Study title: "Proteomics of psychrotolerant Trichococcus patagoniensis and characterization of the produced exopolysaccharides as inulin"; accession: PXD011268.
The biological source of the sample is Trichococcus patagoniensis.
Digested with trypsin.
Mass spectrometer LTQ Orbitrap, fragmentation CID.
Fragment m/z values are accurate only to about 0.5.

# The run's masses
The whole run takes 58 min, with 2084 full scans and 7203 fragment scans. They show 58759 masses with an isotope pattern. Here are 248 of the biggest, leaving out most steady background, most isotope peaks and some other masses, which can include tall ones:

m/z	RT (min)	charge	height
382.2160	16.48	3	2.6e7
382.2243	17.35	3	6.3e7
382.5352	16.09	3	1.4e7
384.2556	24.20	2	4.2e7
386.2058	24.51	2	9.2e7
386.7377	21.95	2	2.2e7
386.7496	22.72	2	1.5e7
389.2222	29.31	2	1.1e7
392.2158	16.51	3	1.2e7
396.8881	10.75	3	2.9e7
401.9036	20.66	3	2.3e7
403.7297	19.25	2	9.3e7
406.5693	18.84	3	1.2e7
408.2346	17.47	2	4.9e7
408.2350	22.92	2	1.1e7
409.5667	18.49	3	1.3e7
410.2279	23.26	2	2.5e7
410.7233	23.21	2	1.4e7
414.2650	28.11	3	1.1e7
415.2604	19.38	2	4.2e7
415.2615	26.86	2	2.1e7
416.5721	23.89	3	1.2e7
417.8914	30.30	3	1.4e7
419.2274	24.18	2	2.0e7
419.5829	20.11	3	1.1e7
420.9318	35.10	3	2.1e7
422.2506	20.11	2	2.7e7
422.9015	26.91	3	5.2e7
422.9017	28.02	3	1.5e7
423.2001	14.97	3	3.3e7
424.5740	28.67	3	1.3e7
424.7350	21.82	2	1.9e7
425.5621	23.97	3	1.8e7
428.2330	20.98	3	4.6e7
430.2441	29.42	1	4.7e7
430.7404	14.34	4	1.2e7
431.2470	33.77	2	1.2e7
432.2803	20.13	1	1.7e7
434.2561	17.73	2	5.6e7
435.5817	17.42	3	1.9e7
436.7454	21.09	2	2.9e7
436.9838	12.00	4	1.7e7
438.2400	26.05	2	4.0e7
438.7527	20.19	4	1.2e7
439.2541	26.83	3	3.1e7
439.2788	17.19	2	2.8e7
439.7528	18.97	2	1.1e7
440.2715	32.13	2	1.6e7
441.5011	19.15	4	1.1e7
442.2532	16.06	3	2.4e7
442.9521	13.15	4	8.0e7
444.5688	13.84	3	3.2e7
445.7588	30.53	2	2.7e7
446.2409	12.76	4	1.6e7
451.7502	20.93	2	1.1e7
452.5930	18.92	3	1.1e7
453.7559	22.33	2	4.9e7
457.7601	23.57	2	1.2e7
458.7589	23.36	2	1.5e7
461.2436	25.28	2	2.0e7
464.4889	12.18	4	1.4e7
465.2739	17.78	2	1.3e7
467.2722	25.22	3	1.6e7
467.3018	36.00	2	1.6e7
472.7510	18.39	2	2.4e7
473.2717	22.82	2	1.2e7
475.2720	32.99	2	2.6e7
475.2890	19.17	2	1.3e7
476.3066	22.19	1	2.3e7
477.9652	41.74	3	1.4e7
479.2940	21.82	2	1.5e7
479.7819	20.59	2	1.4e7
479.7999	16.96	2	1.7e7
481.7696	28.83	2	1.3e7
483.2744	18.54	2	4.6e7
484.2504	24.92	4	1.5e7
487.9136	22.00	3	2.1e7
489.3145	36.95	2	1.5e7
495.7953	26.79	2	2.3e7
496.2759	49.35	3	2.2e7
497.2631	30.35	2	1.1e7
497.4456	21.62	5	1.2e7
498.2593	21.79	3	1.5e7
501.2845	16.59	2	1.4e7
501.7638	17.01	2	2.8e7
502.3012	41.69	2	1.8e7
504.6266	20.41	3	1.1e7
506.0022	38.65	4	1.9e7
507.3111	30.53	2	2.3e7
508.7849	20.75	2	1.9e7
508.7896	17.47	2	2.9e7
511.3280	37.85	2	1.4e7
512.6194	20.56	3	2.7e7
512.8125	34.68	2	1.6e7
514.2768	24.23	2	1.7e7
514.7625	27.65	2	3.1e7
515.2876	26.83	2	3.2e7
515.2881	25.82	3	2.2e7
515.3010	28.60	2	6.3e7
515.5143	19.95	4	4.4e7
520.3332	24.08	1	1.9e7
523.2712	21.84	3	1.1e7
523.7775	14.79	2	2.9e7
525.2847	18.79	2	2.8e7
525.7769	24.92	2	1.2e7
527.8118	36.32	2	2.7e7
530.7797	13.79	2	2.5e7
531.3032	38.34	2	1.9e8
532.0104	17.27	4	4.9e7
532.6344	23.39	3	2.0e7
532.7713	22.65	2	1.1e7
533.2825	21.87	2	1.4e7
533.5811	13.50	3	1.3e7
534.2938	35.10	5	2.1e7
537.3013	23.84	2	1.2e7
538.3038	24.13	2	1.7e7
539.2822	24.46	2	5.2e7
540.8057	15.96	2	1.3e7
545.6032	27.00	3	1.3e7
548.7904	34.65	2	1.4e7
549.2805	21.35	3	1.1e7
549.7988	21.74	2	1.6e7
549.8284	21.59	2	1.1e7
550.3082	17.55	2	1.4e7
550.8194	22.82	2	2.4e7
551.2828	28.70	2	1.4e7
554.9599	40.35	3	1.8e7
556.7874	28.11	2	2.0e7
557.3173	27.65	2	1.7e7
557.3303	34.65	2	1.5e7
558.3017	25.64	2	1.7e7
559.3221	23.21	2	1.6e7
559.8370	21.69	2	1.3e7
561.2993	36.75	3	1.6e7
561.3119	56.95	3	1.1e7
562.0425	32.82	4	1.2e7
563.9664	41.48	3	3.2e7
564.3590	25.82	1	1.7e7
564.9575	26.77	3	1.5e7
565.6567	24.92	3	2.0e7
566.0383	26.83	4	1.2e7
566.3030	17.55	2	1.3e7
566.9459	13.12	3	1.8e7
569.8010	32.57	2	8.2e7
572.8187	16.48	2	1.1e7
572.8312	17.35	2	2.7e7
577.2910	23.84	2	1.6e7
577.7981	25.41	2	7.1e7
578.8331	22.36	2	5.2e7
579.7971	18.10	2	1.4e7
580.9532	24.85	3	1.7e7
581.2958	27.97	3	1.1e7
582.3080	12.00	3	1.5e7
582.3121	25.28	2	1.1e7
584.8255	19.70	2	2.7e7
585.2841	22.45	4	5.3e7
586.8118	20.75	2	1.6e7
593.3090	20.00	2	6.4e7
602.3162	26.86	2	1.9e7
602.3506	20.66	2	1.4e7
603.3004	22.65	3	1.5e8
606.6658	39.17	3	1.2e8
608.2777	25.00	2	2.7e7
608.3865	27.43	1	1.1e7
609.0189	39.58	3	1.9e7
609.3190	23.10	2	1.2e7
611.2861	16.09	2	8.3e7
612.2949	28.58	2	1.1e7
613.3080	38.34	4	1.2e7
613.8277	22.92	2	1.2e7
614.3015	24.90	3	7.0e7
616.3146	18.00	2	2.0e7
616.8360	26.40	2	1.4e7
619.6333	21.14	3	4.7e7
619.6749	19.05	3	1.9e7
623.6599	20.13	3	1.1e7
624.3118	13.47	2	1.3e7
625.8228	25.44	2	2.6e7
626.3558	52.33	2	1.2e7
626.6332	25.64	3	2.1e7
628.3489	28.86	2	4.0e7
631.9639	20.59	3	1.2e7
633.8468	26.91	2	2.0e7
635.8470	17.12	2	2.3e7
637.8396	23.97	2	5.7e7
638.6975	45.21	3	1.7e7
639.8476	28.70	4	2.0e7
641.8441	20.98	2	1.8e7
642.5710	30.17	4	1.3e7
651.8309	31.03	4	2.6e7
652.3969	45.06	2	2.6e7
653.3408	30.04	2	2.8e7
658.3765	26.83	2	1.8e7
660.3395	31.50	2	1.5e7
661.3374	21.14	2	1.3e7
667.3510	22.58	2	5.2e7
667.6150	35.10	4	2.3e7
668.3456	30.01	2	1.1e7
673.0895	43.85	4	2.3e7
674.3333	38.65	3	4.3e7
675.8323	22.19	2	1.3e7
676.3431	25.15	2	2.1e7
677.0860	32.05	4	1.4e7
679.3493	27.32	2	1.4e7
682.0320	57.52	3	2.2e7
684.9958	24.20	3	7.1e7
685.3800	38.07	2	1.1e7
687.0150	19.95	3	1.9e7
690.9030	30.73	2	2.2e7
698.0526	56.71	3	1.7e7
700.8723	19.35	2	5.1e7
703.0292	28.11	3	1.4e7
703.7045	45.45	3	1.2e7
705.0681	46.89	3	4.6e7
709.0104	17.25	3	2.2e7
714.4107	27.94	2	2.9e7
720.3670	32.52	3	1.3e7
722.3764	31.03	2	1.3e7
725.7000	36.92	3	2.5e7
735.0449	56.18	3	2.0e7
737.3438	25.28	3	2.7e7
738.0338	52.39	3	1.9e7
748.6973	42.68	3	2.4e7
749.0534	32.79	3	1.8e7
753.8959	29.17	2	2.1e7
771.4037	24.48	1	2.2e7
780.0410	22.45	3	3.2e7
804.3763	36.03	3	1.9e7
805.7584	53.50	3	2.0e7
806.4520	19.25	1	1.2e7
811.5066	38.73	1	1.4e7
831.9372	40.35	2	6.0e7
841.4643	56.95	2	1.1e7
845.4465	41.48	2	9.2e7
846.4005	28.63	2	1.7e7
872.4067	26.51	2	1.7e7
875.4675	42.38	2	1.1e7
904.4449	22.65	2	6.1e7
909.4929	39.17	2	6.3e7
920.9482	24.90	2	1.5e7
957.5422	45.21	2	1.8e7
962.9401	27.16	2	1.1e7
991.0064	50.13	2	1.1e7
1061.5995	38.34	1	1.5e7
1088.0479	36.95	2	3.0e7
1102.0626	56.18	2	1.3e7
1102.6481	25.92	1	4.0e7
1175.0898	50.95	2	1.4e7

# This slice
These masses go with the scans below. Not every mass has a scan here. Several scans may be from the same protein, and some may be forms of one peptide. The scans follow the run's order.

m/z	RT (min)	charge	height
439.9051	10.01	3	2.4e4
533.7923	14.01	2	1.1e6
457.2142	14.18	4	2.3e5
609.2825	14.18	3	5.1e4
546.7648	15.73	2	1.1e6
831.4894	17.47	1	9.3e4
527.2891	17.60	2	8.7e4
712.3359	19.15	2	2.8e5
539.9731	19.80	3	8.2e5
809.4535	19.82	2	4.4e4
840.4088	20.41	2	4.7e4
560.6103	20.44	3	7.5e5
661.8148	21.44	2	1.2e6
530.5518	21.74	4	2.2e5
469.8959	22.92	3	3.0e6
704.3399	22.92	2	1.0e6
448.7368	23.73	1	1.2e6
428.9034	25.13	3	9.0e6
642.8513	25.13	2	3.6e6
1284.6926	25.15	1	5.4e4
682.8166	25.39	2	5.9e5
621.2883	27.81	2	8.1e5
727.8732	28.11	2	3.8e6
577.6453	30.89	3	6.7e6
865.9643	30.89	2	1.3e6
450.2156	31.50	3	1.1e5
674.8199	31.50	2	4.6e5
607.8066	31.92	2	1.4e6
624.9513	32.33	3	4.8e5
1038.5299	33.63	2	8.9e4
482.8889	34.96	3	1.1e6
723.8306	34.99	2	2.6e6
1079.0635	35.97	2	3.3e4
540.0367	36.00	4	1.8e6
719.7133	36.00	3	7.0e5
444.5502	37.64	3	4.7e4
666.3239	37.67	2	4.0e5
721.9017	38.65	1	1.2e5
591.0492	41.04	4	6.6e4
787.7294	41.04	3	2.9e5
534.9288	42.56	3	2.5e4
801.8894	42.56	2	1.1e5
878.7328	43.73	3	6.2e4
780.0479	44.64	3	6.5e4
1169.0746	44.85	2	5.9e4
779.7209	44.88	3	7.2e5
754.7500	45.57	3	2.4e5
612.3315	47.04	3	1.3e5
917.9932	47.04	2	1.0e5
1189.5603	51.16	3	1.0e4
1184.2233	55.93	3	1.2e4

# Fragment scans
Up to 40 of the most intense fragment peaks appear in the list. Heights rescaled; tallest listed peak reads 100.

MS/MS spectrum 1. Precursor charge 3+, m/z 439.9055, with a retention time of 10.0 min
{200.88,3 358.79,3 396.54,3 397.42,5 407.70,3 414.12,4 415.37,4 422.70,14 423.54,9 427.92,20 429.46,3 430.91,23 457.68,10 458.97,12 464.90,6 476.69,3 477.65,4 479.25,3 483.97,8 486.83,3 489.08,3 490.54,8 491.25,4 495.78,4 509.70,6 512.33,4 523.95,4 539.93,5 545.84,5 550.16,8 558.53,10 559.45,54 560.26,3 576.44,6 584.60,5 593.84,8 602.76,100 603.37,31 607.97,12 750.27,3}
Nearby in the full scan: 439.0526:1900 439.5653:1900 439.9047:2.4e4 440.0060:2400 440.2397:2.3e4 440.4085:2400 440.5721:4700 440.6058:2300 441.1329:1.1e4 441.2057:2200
Likeliest peptide: ISSNAEKVSTPGK (fairly confident, 90%)
Assigned peaks:
358.79 → y_7^2
559.45 → y_11^2
602.76 → y_12^2
458.97 → y_9^2 or b_9^2

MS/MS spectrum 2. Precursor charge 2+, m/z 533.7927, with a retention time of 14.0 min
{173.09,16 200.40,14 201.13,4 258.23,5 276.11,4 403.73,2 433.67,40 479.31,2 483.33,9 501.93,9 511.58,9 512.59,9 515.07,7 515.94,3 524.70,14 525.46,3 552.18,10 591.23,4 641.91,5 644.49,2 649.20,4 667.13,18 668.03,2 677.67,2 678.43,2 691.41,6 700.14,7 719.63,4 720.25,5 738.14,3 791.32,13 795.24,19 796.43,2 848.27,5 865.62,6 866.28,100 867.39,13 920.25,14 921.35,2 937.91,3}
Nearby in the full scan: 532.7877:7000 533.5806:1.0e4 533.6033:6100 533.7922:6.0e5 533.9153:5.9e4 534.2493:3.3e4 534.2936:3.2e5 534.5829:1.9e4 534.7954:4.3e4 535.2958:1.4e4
Likeliest peptide: TVAKDYIEK (confident, 99%)
Assigned peaks:
276.11 → y_2
552.18 → y_4
667.13 → y_5
795.24 → y_6
866.28 → y_7
433.67 → y_7^2
483.33 → y_8^2
200.40 → b_4^2
515.07 → b_5
791.32 → b_7
920.25 → b_8
649.20 → y_5-H2O
848.27 → y_7-H2O
173.09 → a_2
524.70 → p-H2O^2
515.94 → b_5 isotope
668.03 → y_5 isotope
796.43 → y_6 isotope
867.39 → y_7 isotope
921.35 → b_8 isotope

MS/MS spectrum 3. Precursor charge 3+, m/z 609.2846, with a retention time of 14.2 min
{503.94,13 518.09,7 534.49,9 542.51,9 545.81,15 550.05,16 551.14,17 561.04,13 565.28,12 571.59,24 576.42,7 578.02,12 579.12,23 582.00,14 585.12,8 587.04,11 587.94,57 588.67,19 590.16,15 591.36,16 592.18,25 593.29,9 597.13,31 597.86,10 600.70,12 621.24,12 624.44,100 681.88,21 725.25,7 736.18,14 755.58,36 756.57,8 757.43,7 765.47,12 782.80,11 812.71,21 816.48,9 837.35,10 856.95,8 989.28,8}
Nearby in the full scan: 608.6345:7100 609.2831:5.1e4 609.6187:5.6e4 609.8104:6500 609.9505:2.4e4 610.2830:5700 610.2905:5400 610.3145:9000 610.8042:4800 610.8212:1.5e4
Likeliest peptide: GGSDFDPKGKTDAEVM(ox)R (confident, 99%)
Assigned peaks:
550.05 → y_4
621.24 → y_5
736.18 → y_6
837.35 → y_7
624.44 → y_11^2
681.88 → y_12^2
755.58 → y_13^2
812.71 → y_14^2
579.12 → b_6
989.28 → b_10
545.81 → b_11^2
561.04 → b_6-H2O

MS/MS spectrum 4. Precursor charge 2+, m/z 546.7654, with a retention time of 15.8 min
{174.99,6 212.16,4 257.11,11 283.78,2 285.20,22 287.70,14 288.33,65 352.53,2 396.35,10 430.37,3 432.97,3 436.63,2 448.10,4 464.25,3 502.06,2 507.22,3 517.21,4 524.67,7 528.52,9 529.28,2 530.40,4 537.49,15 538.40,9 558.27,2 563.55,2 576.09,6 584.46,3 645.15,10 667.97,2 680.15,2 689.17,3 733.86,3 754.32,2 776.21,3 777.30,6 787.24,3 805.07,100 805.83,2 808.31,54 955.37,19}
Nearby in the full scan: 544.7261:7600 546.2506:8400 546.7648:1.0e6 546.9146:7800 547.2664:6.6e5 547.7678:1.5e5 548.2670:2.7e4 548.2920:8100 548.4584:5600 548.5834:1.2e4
Likeliest peptide: HFYQNDIR (confident, 99%)
Assigned peaks:
174.99 → y_1
288.33 → y_2
517.21 → y_4
645.15 → y_5
808.31 → y_6
955.37 → y_7
285.20 → b_2
448.10 → b_3
576.09 → b_4
805.07 → b_6
558.27 → b_4-H2O
787.24 → b_6-H2O
257.11 → a_2
777.30 → a_6
537.49 → p-H2O^2

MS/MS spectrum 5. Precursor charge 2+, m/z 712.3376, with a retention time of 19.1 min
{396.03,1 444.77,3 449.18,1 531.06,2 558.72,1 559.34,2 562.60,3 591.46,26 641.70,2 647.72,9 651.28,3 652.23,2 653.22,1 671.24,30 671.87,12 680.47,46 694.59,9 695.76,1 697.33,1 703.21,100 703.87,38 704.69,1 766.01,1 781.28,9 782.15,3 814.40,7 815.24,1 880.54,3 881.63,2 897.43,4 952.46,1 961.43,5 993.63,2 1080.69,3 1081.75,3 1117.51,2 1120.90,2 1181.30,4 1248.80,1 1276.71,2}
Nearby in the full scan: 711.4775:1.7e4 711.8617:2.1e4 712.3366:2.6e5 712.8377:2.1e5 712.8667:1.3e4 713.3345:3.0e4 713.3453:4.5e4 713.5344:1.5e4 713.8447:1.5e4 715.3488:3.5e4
Likeliest peptide: EIGYM(ox)YGQYKR (confident, 99%)
Assigned peaks:
651.28 → y_5
814.40 → y_6
961.43 → y_7
562.60 → y_8^2
1181.30 → y_9
591.46 → y_9^2
647.72 → y_10^2
703.21 → p-H2O^2
652.23 → y_5 isotope
815.24 → y_6 isotope

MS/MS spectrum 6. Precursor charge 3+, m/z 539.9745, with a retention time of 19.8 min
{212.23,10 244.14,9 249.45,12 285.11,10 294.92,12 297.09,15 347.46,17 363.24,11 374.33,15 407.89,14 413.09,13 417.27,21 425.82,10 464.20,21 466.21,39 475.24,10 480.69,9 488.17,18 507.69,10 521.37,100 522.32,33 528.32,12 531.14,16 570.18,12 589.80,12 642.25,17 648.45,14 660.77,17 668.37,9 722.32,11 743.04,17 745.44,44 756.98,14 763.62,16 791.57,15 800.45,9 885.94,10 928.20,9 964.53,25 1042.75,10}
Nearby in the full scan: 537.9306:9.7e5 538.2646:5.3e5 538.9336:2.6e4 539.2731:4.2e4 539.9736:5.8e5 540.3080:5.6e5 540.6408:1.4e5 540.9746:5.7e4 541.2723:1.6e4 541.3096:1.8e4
Likeliest peptide: KQIKEEATLLESTK (confident, 99%)
Assigned peaks:
464.20 → y_4
791.57 → y_7
745.44 → y_13^2
521.37 → b_9^2
642.25 → b_11^2

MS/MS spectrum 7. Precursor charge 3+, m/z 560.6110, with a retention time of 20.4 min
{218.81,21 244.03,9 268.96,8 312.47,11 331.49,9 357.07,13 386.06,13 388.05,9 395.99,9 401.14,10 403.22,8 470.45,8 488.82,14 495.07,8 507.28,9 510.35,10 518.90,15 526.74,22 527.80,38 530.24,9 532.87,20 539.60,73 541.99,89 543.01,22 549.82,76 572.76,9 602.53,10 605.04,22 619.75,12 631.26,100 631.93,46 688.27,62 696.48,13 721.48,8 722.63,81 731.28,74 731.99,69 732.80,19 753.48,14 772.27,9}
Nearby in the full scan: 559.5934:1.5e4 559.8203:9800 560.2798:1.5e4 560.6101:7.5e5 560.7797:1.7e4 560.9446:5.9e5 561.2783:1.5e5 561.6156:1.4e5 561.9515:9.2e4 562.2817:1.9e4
Likeliest peptide: M(ox)ASLYGATLHTQSQR (fairly confident, 90%)
Assigned peaks:
549.82 → y_10^2
631.26 → y_11^2
688.27 → y_12^2
731.28 → y_13^2
753.48 → b_14^2
401.14 → b_4-H2O

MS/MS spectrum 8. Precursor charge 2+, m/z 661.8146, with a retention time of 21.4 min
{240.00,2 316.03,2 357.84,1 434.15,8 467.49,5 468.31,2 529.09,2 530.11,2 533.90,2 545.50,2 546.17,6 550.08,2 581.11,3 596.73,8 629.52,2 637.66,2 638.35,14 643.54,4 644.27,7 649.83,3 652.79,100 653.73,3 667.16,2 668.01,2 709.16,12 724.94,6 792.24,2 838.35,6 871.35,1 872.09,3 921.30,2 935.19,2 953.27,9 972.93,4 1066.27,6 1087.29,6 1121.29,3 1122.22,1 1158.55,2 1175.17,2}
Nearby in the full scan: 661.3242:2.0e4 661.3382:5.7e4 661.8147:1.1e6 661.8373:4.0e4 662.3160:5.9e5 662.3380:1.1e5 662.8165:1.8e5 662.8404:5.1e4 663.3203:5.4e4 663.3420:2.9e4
Likeliest peptide: QQLDEAGFTDAK (confident, 99%)
Assigned peaks:
434.15 → y_4
581.11 → y_5
638.35 → y_6
709.16 → y_7
838.35 → y_8
953.27 → y_9
1066.27 → y_10
935.19 → y_9-H2O
240.00 → b_2-NH3
1087.29 → b_10-H2O
652.79 → p-H2O^2

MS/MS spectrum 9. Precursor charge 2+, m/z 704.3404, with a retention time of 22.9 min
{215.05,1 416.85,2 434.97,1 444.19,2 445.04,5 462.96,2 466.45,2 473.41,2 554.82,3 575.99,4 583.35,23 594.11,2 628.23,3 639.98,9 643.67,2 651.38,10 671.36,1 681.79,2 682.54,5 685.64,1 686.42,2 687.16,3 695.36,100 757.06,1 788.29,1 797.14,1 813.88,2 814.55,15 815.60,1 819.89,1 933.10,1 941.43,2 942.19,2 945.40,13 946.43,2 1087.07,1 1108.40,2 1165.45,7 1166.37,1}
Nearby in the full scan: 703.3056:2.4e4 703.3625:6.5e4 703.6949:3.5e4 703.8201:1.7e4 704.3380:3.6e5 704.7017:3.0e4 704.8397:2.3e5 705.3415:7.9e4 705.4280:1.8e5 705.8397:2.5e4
Compared with scan 5, the neutral mass is about 15.99 Da lighter. The peaks in common include that scan's y_5 and y_6. Moved by the same mass, divided by the ion's charge: scan 5's y_7 to 945.40, y_8^2 to 554.82, y_9 to 1165.45, y_9^2 to 583.35, y_10^2 to 639.98.
Likeliest peptide: EIGYMYGQYKR (confident, 99%)
Assigned peaks:
651.38 → y_5
814.55 → y_6
945.40 → y_7
473.41 → y_7^2
554.82 → y_8^2
1165.45 → y_9
583.35 → y_9^2
639.98 → y_10^2
445.04 → b_4-H2O
695.36 → p-H2O^2
815.60 → y_6 isotope
946.43 → y_7 isotope
1166.37 → y_9 isotope

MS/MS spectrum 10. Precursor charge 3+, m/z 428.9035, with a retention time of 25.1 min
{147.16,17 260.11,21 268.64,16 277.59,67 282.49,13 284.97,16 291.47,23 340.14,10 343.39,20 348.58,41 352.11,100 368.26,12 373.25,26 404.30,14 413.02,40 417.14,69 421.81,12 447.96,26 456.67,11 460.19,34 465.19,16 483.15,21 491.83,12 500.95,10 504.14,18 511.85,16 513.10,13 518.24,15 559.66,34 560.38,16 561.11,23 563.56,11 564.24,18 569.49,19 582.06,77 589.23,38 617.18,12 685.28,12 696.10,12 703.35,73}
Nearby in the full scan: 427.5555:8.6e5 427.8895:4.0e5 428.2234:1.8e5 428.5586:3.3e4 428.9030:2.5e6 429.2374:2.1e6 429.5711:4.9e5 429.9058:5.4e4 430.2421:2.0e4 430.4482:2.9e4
Likeliest peptide: FHPTVNESILK (confident, 99%)
Assigned peaks:
147.16 → y_1
260.11 → y_2
373.25 → y_3
460.19 → y_4
589.23 → y_5
703.35 → y_6
352.11 → y_6^2
500.95 → y_9^2
284.97 → b_2
483.15 → b_4
348.58 → b_6^2
413.02 → b_7^2
456.67 → b_8^2
465.19 → b_4-H2O
564.24 → b_5-H2O
404.30 → b_7-H2O^2
504.14 → b_9-H2O^2
569.49 → y_10^2 or b_10^2

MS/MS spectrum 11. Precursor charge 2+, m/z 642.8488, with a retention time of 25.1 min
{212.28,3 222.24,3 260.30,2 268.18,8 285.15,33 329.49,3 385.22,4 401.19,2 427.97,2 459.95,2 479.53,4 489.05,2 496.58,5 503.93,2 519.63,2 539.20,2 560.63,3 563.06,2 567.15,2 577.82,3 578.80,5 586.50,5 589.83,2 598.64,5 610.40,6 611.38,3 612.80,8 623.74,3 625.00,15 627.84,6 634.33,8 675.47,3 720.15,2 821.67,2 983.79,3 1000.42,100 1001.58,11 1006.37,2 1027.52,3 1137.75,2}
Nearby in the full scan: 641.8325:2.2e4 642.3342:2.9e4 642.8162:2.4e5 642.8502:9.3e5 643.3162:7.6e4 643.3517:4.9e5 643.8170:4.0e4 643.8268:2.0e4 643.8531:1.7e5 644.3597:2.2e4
Likeliest peptide: FHPTVNESILK (fairly confident, 85%); alternatively anything else (doubtful, 15%)
Assigned peaks:
260.30 → y_2
1000.42 → y_9
1137.75 → y_10
285.15 → b_2
1001.58 → y_9 isotope

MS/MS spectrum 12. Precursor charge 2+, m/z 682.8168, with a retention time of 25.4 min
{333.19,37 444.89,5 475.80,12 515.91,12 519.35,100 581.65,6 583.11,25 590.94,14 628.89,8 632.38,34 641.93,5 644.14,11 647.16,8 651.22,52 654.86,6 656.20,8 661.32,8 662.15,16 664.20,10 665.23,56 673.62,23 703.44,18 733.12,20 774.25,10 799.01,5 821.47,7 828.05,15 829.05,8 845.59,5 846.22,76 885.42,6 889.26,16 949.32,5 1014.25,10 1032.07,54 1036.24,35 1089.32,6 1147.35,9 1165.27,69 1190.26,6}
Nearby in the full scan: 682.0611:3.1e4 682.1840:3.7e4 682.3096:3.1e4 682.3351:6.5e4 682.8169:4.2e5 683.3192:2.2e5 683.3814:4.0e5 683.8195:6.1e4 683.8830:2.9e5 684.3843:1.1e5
Likeliest peptide: AQEM(ox)DAAIWGTR (confident, 99%)
Assigned peaks:
333.19 → y_3
519.35 → y_4
632.38 → y_5
703.44 → y_6
774.25 → y_7
889.26 → y_8
1036.24 → y_9
1165.27 → y_10
583.11 → y_10^2
647.16 → y_11^2
475.80 → b_4
590.94 → b_5
662.15 → b_6
733.12 → b_7
846.22 → b_8
1032.07 → b_9
1089.32 → b_10
1190.26 → b_11
1147.35 → y_10-H2O
644.14 → b_6-H2O
828.05 → b_8-H2O
1014.25 → b_9-H2O
673.62 → p-H2O^2
829.05 → b_8-H2O isotope

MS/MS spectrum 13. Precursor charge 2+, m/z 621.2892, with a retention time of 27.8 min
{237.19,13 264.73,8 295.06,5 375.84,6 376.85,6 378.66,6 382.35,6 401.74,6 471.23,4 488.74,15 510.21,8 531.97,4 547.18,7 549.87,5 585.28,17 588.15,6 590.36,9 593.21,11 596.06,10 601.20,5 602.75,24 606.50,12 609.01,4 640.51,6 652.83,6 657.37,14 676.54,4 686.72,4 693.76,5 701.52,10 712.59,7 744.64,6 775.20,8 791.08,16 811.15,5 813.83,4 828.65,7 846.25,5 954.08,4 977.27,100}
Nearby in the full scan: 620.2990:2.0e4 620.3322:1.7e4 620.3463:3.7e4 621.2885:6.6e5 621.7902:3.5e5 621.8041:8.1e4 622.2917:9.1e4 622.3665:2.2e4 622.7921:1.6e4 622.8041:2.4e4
Likeliest peptide: TYWDEGITEK (confident, 99%)
Assigned peaks:
547.18 → y_5
791.08 → y_7
977.27 → y_8
264.73 → b_2

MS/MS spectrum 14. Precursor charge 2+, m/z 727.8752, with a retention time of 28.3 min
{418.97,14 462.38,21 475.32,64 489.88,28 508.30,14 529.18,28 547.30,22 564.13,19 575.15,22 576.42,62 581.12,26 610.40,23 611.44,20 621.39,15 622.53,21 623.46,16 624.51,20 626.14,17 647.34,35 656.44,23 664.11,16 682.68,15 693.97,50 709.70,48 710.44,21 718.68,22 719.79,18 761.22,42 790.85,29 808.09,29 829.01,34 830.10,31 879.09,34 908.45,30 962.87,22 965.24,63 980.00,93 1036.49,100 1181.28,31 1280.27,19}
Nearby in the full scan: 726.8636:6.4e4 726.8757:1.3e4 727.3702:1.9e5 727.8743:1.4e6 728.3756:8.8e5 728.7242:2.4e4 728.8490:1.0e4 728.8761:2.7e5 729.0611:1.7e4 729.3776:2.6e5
Likeliest peptide: AAYIAGFNATSNVR (confident, 99%)
Assigned peaks:
475.32 → y_4
647.34 → y_6
761.22 → y_7
908.45 → y_8
965.24 → y_9
1036.49 → y_10
575.15 → y_11^2
418.97 → b_4
489.88 → b_5
547.30 → b_6
693.97 → b_7
808.09 → b_8
879.09 → b_9
1181.28 → b_12
1280.27 → b_13
529.18 → b_6-H2O
718.68 → p-H2O^2

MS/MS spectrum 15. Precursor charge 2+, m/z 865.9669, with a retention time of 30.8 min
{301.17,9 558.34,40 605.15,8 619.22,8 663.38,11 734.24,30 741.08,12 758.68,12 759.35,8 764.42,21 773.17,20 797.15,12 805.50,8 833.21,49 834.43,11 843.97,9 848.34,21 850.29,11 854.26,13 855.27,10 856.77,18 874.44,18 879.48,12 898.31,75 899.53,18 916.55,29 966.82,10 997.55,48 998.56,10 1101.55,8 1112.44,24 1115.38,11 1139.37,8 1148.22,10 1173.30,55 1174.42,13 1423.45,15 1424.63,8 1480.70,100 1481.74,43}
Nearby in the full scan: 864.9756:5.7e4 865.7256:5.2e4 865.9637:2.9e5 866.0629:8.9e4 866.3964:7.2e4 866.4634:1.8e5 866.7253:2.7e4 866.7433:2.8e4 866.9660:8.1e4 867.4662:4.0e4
Likeliest peptide: HIGPTLDVPAGDIGVGGR (fairly confident, 90%)
Assigned peaks:
558.34 → y_6
898.31 → y_10
997.55 → y_11
1112.44 → y_12
1423.45 → y_15
1480.70 → y_16
741.08 → y_16^2
619.22 → b_6
734.24 → b_7
833.21 → b_8
1173.30 → b_12
805.50 → a_8
856.77 → p-H2O^2
998.56 → y_11 isotope
1174.42 → b_12 isotope
1481.74 → y_16 isotope

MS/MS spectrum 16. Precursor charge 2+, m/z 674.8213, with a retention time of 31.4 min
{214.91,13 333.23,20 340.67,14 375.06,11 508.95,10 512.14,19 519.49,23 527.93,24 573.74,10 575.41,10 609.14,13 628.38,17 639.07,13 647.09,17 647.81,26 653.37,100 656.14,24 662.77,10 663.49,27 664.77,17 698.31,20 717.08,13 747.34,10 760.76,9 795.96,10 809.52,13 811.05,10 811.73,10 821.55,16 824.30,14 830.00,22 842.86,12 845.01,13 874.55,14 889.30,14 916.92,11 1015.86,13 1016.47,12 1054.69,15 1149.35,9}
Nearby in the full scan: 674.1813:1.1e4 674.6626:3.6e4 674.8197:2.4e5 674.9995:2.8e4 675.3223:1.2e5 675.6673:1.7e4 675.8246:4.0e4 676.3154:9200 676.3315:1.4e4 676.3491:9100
Relative to scan 12, this peptide measures about 15.99 Da lighter. Shared peaks include that scan's y_3 and y_8. Shifted by that mass: that scan's b_7 to 717.08, b_9 to 1016.47, y_10 to 1149.35.
Likeliest peptide: AQEMDAAIWGTR (confident, 99%)
Assigned peaks:
333.23 → y_3
889.30 → y_8
1149.35 → y_10
717.08 → b_7
1016.47 → b_9

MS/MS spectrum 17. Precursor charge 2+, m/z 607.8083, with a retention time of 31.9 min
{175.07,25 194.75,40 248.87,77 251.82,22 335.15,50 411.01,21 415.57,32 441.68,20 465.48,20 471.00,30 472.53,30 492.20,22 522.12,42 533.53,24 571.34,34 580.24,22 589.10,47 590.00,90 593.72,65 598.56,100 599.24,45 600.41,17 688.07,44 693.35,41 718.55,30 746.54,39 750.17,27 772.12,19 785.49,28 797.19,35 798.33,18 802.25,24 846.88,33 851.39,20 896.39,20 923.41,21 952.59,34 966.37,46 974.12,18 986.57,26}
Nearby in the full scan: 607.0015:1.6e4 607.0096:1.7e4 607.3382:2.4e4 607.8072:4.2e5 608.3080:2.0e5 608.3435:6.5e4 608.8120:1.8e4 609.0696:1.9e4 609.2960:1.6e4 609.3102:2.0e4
Likeliest peptide: FTDTDIAYLR (confident, 99%)
Assigned peaks:
175.07 → y_1
522.12 → y_4
750.17 → y_6
851.39 → y_7
966.37 → y_8
248.87 → b_2
580.24 → b_5
693.35 → b_6
598.56 → p-H2O^2

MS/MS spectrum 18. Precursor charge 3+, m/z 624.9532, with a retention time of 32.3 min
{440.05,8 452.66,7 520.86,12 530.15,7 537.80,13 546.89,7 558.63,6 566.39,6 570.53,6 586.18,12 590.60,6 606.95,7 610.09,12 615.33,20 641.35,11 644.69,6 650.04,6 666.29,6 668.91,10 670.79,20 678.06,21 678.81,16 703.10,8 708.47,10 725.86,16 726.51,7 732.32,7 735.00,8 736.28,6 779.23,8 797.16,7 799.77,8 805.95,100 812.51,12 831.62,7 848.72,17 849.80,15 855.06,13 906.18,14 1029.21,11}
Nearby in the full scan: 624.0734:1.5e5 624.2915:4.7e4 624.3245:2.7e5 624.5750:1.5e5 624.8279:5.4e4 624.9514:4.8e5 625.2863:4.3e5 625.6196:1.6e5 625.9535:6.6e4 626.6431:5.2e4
Likeliest peptide: YVC(cam)NDEPLMEFGSRR (fairly confident, 90%)
Assigned peaks:
546.89 → y_9^2
668.91 → y_11^2
725.86 → y_12^2
805.95 → y_13^2
537.80 → y_13^3 or y_9-H2O^2

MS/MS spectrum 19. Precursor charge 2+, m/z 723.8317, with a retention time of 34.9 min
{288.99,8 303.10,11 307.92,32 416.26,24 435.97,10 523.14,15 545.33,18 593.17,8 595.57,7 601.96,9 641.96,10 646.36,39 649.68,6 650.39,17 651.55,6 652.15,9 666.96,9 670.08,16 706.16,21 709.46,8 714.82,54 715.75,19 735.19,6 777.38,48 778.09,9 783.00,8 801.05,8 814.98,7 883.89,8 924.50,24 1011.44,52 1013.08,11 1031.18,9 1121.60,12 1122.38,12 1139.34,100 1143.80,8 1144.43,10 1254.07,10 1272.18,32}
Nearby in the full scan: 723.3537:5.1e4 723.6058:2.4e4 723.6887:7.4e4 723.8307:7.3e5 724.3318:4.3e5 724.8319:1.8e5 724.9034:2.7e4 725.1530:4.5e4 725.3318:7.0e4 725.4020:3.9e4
Likeliest peptide: FC(cam)QSFMTELQR (confident, 99%)
Assigned peaks:
303.10 → y_2
416.26 → y_3
545.33 → y_4
646.36 → y_5
777.38 → y_6
924.50 → y_7
1011.44 → y_8
1139.34 → y_9
650.39 → y_10^2
307.92 → b_2
435.97 → b_3
523.14 → b_4
670.08 → b_5
801.05 → b_6
1031.18 → b_8
1144.43 → b_9
652.15 → b_5-H2O
714.82 → p-H2O^2

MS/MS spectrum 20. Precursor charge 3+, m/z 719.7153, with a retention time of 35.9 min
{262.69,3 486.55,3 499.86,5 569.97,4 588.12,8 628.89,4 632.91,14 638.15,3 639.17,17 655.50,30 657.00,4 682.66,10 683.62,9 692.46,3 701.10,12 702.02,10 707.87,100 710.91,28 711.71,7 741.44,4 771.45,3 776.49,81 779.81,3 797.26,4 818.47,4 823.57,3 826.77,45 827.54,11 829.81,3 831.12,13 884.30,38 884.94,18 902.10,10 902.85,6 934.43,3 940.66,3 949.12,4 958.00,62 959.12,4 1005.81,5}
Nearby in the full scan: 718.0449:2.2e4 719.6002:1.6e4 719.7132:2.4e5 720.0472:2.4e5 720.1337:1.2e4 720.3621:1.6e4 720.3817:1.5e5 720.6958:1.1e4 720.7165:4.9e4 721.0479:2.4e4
Likeliest peptide: ELFDTIEPALEKNPHYIK (confident, 99%)
Assigned peaks:
771.45 → y_6
655.50 → y_11^2
776.49 → y_13^2
826.77 → y_14^2
884.30 → y_15^2
958.00 → y_16^2
710.91 → y_12-H2O^2
588.12 → b_5-H2O
499.86 → b_9-H2O^2
940.66 → b_16-H2O^2
639.17 → y_16^3 or y_5-H2O

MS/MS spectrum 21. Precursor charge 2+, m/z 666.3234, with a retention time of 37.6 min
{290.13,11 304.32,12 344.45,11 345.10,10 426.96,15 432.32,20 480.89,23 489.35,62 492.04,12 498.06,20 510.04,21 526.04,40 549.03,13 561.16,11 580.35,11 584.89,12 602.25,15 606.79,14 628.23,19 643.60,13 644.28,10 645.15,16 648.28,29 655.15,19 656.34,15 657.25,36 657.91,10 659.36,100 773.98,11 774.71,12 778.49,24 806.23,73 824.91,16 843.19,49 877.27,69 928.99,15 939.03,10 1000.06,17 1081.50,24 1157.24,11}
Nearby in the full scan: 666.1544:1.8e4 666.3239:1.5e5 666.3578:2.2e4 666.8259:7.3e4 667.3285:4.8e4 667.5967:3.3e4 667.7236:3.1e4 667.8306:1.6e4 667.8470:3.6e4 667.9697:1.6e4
Likeliest peptide: YSGFAFGLGQER (confident, 99%)
Assigned peaks:
304.32 → y_2
432.32 → y_3
489.35 → y_4
602.25 → y_5
659.36 → y_6
806.23 → y_7
877.27 → y_8
1081.50 → y_10
584.89 → y_11^2
526.04 → b_5
843.19 → b_8
290.13 → b_3-H2O
655.15 → b_6-H2O
498.06 → a_5
657.25 → p-H2O^2

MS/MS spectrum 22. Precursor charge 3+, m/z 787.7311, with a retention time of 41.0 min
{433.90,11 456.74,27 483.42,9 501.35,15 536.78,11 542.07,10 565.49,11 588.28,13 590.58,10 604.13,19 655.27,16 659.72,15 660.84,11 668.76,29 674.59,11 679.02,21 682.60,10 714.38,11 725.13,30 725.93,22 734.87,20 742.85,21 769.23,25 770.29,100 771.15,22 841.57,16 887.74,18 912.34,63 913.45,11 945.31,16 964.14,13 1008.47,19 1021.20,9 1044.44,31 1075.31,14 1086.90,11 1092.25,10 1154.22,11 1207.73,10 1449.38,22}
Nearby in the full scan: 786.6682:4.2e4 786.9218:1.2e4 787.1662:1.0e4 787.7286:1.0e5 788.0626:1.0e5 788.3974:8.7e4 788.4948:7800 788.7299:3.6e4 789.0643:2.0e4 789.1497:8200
Likeliest peptide: LVHC(cam)SNFYWIEPQVQLAEK (fairly confident, 90%)
Assigned peaks:
588.28 → y_5
912.34 → y_8
456.74 → y_8^2
1075.31 → y_17^2
1021.20 → b_8
604.13 → b_9^2
1449.38 → b_11
725.13 → b_11^2
887.74 → b_14^2
913.45 → y_8 isotope

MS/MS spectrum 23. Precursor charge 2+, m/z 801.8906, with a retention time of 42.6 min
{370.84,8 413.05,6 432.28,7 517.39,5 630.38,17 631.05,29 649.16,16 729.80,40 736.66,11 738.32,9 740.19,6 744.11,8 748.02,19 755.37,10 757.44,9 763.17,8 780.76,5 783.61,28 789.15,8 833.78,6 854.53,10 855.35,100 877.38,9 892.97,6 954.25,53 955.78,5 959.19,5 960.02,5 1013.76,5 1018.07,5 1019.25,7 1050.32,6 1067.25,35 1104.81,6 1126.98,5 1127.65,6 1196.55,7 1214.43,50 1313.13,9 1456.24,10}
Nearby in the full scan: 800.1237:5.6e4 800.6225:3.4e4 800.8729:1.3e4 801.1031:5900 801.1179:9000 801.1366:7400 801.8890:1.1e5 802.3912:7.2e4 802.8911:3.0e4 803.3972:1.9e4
Likeliest peptide: EC(cam)VFLVDTYDTLK (confident, 99%)
Assigned peaks:
740.19 → y_6
855.35 → y_7
954.25 → y_8
1067.25 → y_9
1214.43 → y_10
649.16 → b_5
748.02 → b_6
1456.24 → b_12
1050.32 → y_9-NH3
1196.55 → y_10-H2O
631.05 → b_5-H2O

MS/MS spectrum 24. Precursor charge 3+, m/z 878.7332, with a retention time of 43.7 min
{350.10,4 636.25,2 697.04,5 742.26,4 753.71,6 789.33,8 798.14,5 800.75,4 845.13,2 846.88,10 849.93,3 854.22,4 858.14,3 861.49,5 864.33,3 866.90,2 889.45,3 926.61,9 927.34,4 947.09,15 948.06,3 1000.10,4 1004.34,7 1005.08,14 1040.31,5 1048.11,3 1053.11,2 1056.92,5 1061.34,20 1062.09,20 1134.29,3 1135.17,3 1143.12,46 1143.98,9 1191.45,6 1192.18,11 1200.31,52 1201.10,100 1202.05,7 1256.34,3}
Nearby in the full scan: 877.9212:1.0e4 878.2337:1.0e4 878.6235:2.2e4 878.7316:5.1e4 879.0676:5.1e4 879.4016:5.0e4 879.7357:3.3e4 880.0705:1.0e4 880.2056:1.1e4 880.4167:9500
Likeliest peptide: SFDYNDDSLALHTDLYQINMMK (confident, 99%)
Assigned peaks:
636.25 → y_5
1256.34 → y_10
753.71 → y_12^2
889.45 → y_15^2
947.09 → y_16^2
1004.34 → y_17^2
1061.34 → y_18^2
1143.12 → y_19^2
1200.31 → y_20^2
350.10 → b_3
742.26 → b_6
854.22 → b_15^2
1000.10 → b_17^2

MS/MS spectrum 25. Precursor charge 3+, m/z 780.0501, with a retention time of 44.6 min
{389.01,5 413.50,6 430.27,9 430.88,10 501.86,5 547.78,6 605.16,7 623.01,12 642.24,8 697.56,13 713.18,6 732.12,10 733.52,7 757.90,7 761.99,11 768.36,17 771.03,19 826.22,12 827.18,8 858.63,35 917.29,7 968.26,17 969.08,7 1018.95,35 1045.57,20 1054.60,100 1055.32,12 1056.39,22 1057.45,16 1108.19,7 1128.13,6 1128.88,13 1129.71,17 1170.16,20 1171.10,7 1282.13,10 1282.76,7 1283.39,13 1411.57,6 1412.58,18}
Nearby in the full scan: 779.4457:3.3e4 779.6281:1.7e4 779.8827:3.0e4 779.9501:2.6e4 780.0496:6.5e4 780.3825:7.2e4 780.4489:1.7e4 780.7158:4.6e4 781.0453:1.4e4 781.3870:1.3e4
Likeliest peptide: TEATGYGLVYYTQEMLKAN(deam)GK (leaning, 70%); alternatively TEATGYGLVYYTQ(deam)EMLKANGK (doubtful, 10%); alternatively anything else (doubtful, 20%)
The peaks do not settle the modification site.
Assigned peaks for the leading candidate:
761.99 → y_7
1283.39 → y_11
642.24 → y_11^2
858.63 → y_15^2
968.26 → y_17^2
1018.95 → y_18^2
1054.60 → y_19^2
623.01 → b_6
1055.32 → b_10
1045.57 → y_19-H2O^2
605.16 → b_6-H2O

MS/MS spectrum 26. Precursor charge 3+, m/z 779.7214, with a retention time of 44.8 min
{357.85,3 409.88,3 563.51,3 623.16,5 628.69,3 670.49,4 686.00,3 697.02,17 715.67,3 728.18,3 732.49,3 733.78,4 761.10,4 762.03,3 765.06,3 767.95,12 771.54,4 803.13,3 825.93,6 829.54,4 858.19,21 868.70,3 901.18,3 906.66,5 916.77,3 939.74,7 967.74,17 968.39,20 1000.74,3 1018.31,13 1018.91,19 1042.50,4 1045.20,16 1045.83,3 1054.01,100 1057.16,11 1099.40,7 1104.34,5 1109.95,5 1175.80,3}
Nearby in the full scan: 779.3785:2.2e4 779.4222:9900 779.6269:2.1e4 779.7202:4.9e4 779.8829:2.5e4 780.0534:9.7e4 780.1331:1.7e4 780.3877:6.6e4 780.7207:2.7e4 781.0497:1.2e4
Likeliest peptide: TEATGYGLVYYTQEMLKANGK (fairly confident, 90%)
Assigned peaks:
1018.31 → y_9
829.54 → y_14^2
858.19 → y_15^2
968.39 → y_17^2
1018.91 → y_18^2
1054.01 → y_19^2
623.16 → b_6
697.02 → y_19-H2O^3
1045.20 → y_19-H2O^2 or y_19-NH3^2

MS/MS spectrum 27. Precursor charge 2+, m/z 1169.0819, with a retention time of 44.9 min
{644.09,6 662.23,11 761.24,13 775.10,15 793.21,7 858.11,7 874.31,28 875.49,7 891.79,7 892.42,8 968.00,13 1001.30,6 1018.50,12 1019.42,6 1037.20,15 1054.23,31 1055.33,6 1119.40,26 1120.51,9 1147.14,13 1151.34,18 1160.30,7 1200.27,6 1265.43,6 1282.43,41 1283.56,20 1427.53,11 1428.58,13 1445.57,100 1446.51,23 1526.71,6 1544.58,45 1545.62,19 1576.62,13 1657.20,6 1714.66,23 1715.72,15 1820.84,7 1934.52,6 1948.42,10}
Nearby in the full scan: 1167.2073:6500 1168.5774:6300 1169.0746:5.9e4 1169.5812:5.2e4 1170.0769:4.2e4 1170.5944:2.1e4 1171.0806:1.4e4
Same neutral mass as scan 26, in a different charge state and at about the same time. The peaks in common include scan 26's y_15^2, y_17^2 and y_19^2.
Likeliest peptide: TEATGYGLVYYTQEMLKANGK (confident, 99%)
Assigned peaks:
761.24 → y_7
1119.40 → y_10
1282.43 → y_11
1445.57 → y_12
1544.58 → y_13
1714.66 → y_15
858.11 → y_15^2
968.00 → y_17^2
1054.23 → y_19^2
793.21 → b_8
892.42 → b_9
1576.62 → b_14
1820.84 → b_16
1265.43 → y_11-NH3
1427.53 → y_12-H2O
1428.58 → y_12-NH3
1526.71 → y_13-H2O
662.23 → b_7-H2O
775.10 → b_8-H2O
874.31 → b_9-H2O
1037.20 → b_10-H2O
1200.27 → b_11-H2O
1018.50 → y_9 or y_18^2
875.49 → b_9-H2O isotope
1120.51 → y_10 isotope
1283.56 → y_11 isotope
1446.51 → y_12 isotope
1545.62 → y_13 isotope
1715.72 → y_15 isotope

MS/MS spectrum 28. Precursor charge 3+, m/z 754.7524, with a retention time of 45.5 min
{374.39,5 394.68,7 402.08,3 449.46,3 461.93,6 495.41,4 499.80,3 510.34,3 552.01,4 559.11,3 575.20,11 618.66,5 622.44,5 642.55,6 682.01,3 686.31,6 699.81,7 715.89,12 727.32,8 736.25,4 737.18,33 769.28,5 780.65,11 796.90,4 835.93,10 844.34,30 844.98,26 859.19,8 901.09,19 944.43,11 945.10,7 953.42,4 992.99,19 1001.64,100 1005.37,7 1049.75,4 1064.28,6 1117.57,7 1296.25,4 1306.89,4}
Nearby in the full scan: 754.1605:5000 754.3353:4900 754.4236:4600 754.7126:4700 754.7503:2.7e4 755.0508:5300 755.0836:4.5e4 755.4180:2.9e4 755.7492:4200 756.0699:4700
Likeliest peptide: FINSLQEAATATDLALKVTQK (fairly confident, 90%)
Assigned peaks:
559.11 → y_10^2
715.89 → y_14^2
780.65 → y_15^2
844.34 → y_16^2
901.09 → y_17^2
1001.64 → y_19^2
575.20 → b_5
682.01 → b_13^2
686.31 → b_6-NH3
835.93 → y_16-NH3^2 or y_16-H2O^2
944.43 → y_18^2 or b_18^2
992.99 → y_19-NH3^2 or y_19-H2O^2

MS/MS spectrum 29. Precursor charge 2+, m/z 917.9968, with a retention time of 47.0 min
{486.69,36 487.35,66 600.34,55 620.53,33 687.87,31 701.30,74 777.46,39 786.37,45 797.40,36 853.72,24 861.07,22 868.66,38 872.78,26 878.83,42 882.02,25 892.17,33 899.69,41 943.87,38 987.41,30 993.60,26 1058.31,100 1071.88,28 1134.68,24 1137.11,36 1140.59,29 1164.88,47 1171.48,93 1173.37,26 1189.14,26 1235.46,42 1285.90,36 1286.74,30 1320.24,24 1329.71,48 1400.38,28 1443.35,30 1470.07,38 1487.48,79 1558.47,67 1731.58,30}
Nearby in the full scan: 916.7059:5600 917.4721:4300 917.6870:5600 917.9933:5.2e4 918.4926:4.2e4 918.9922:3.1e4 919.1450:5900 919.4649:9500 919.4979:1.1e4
Likeliest peptide: IYASNDLDELTILNLK (confident, 99%)
Assigned peaks:
487.35 → y_4
600.34 → y_5
701.30 → y_6
1058.31 → y_9
1171.48 → y_10
1400.38 → y_12
1487.48 → y_13
1558.47 → y_14
861.07 → y_15^2
777.46 → b_7
892.17 → b_8
1134.68 → b_10
1235.46 → b_11

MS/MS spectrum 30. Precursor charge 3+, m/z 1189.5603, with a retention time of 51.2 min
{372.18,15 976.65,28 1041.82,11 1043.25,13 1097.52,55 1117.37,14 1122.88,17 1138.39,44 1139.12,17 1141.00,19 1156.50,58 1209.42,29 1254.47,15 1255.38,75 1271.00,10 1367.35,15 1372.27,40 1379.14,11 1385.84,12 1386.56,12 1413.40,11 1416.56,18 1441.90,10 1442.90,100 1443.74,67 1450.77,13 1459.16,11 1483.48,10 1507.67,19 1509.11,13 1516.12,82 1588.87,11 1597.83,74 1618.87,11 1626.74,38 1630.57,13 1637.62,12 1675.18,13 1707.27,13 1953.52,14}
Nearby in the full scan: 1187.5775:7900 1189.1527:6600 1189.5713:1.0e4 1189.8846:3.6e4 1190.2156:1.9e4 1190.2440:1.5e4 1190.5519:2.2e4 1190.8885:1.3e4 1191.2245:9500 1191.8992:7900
Likeliest peptide: AGVYC(cam)VSEGANM(ox)PSTLEAVEIYADNNIFYGPAK (fairly confident, 90%)
Assigned peaks:
372.18 → y_4
1138.39 → y_10
1209.42 → y_11
1156.50 → y_21^2
1459.16 → y_27^2
1509.11 → y_28^2
1588.87 → y_29^2
1255.38 → b_12
976.65 → b_19^2
1041.82 → b_20^2
1097.52 → b_21^2
1386.56 → b_26^2
1442.90 → b_27^2
1597.83 → b_29^2
1626.74 → b_30^2
1675.18 → b_31^2
1507.67 → b_28-H2O^2

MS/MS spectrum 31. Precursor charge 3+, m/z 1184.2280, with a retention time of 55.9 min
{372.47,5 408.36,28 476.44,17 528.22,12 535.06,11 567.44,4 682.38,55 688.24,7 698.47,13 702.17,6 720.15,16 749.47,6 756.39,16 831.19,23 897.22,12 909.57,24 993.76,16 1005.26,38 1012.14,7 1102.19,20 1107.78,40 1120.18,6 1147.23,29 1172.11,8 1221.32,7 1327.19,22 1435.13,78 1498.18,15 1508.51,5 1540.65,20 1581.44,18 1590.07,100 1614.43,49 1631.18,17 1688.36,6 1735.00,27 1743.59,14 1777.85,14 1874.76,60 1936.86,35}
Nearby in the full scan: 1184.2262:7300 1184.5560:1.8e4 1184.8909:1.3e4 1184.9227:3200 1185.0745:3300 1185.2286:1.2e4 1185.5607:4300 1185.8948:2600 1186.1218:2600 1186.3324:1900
Against scan 30, this peptide measures about 16.00 Da lighter. The peaks in common include scan 30's y_4. Shifted by that mass, divided by the ion's charge: that scan's b_27^2 to 1435.13, b_29^2 to 1590.07.
Likeliest peptide: AGVYC(cam)VSEGANMPSTLEAVEIYADNNIFYGPAK (tentative, 60%); alternatively anything else (tentative, 40%)
Assigned peaks:
372.47 → y_4
535.06 → y_5
682.38 → y_6
909.57 → y_8
1614.43 → y_14
1107.78 → y_20^2
1936.86 → b_19
1435.13 → b_27^2
1508.51 → b_28^2
1590.07 → b_29^2
1221.32 → b_12-H2O

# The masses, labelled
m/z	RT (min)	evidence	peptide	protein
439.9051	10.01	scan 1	ISSNAEKVSTPGK	Nicotinate phosphoribosyltransferase (A0A2T5IMK1)
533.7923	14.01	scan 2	TVAKDYIEK	Glutamate dehydrogenase (A0A2T5IRC4)
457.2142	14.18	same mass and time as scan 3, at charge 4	GGSDFDPKGKTDAEVM(ox)R	Glutamate dehydrogenase (A0A2T5IRC4)
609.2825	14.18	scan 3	GGSDFDPKGKTDAEVM(ox)R	Glutamate dehydrogenase (A0A2T5IRC4)
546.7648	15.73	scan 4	HFYQNDIR	pheS
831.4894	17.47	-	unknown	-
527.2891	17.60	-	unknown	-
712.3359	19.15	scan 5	EIGYM(ox)YGQYKR	Glutamate dehydrogenase (A0A2T5IRC4)
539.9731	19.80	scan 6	KQIKEEATLLESTK	Nicotinate phosphoribosyltransferase (A0A2T5IMK1)
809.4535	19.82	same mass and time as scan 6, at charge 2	KQIKEEATLLESTK	Nicotinate phosphoribosyltransferase (A0A2T5IMK1)
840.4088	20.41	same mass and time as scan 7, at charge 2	M(ox)ASLYGATLHTQSQR	Putative Zn-dependent peptidase (A0A2T5ILG3)
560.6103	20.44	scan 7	M(ox)ASLYGATLHTQSQR	Putative Zn-dependent peptidase (A0A2T5ILG3)
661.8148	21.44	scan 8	QQLDEAGFTDAK	Nicotinate phosphoribosyltransferase (A0A2T5IMK1)
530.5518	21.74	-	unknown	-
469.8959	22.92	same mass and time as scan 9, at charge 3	EIGYMYGQYKR	Glutamate dehydrogenase (A0A2T5IRC4)
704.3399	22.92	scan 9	EIGYMYGQYKR	Glutamate dehydrogenase (A0A2T5IRC4)
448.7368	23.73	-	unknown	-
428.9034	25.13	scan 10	FHPTVNESILK	Glutamate dehydrogenase (A0A2T5IRC4)
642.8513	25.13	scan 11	FHPTVNESILK	Glutamate dehydrogenase (A0A2T5IRC4)
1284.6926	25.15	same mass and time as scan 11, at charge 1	FHPTVNESILK	Glutamate dehydrogenase (A0A2T5IRC4)
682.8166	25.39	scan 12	AQEM(ox)DAAIWGTR	Nicotinate phosphoribosyltransferase (A0A2T5IMK1)
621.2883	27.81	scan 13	TYWDEGITEK	Nicotinate phosphoribosyltransferase (A0A2T5IMK1)
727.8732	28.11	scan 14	AAYIAGFNATSNVR	Nicotinate phosphoribosyltransferase (A0A2T5IMK1)
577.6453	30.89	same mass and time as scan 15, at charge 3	HIGPTLDVPAGDIGVGGR	Glutamate dehydrogenase (A0A2T5IRC4)
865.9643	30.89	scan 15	HIGPTLDVPAGDIGVGGR	Glutamate dehydrogenase (A0A2T5IRC4)
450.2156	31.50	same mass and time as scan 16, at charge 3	AQEMDAAIWGTR	Nicotinate phosphoribosyltransferase (A0A2T5IMK1)
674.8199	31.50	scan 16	AQEMDAAIWGTR	Nicotinate phosphoribosyltransferase (A0A2T5IMK1)
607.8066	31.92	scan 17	FTDTDIAYLR	Nicotinate phosphoribosyltransferase (A0A2T5IMK1)
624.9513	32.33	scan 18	YVC(cam)NDEPLMEFGSRR	Nicotinate phosphoribosyltransferase (A0A2T5IMK1)
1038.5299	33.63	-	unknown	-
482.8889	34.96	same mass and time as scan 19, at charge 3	FC(cam)QSFMTELQR	Glutamate dehydrogenase (A0A2T5IRC4)
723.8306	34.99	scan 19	FC(cam)QSFMTELQR	Glutamate dehydrogenase (A0A2T5IRC4)
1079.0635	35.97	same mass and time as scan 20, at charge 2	ELFDTIEPALEKNPHYIK	Glutamate dehydrogenase (A0A2T5IRC4)
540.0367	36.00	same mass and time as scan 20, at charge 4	ELFDTIEPALEKNPHYIK	Glutamate dehydrogenase (A0A2T5IRC4)
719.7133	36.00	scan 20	ELFDTIEPALEKNPHYIK	Glutamate dehydrogenase (A0A2T5IRC4)
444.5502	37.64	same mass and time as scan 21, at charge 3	YSGFAFGLGQER	pheS
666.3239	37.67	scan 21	YSGFAFGLGQER	pheS
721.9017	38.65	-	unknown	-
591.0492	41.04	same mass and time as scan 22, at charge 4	LVHC(cam)SNFYWIEPQVQLAEK	argD
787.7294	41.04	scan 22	LVHC(cam)SNFYWIEPQVQLAEK	argD
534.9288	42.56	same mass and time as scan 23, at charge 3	EC(cam)VFLVDTYDTLK	Nicotinate phosphoribosyltransferase (A0A2T5IMK1)
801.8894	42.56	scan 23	EC(cam)VFLVDTYDTLK	Nicotinate phosphoribosyltransferase (A0A2T5IMK1)
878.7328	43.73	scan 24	SFDYNDDSLALHTDLYQINMMK	Nicotinate phosphoribosyltransferase (A0A2T5IMK1)
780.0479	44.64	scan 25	TEATGYGLVYYTQEMLKAN(deam)GK (uncertain)	Glutamate dehydrogenase (A0A2T5IRC4), if the peptide is right
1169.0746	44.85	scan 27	TEATGYGLVYYTQEMLKANGK	Glutamate dehydrogenase (A0A2T5IRC4)
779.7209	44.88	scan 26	TEATGYGLVYYTQEMLKANGK	Glutamate dehydrogenase (A0A2T5IRC4)
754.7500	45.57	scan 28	FINSLQEAATATDLALKVTQK	Aconitate hydratase (A0A2T5IRD3)
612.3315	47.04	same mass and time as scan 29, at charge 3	IYASNDLDELTILNLK	Nicotinate phosphoribosyltransferase (A0A2T5IMK1)
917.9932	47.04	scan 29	IYASNDLDELTILNLK	Nicotinate phosphoribosyltransferase (A0A2T5IMK1)
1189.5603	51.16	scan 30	AGVYC(cam)VSEGANM(ox)PSTLEAVEIYADNNIFYGPAK	Glutamate dehydrogenase (A0A2T5IRC4)
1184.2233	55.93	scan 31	AGVYC(cam)VSEGANMPSTLEAVEIYADNNIFYGPAK (uncertain)	Glutamate dehydrogenase (A0A2T5IRC4), if the peptide is right

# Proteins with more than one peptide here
- Scans 1, 6, 8, 12, 13, 14, 16, 17, 18, 23, 24 and 29: 11 peptides of Nicotinate phosphoribosyltransferase (C8U37_106171, A0A2T5IMK1). These scans cover residues 2-33, 68-77, 150-190, 227-239, 277-304, 350-362 and 481-494 of its 494 residues.
- Scans 2, 3, 5, 9, 10, 11, 15, 19, 20, 26, 27 and 30: 9 peptides of Glutamate dehydrogenase (C8U37_101216, A0A2T5IRC4). These scans cover residues 2-10, 31-48, 98-108, 130-186, 209-229 and 338-370 of its 448 residues. Scans 25 and 31 may belong here too.
- Scans 4 and 21: 2 peptides of Phenylalanine--tRNA ligase alpha subunit (pheS, A0A2T5IKL1). These scans cover residues 308-319 and 332-339 of its 348 residues.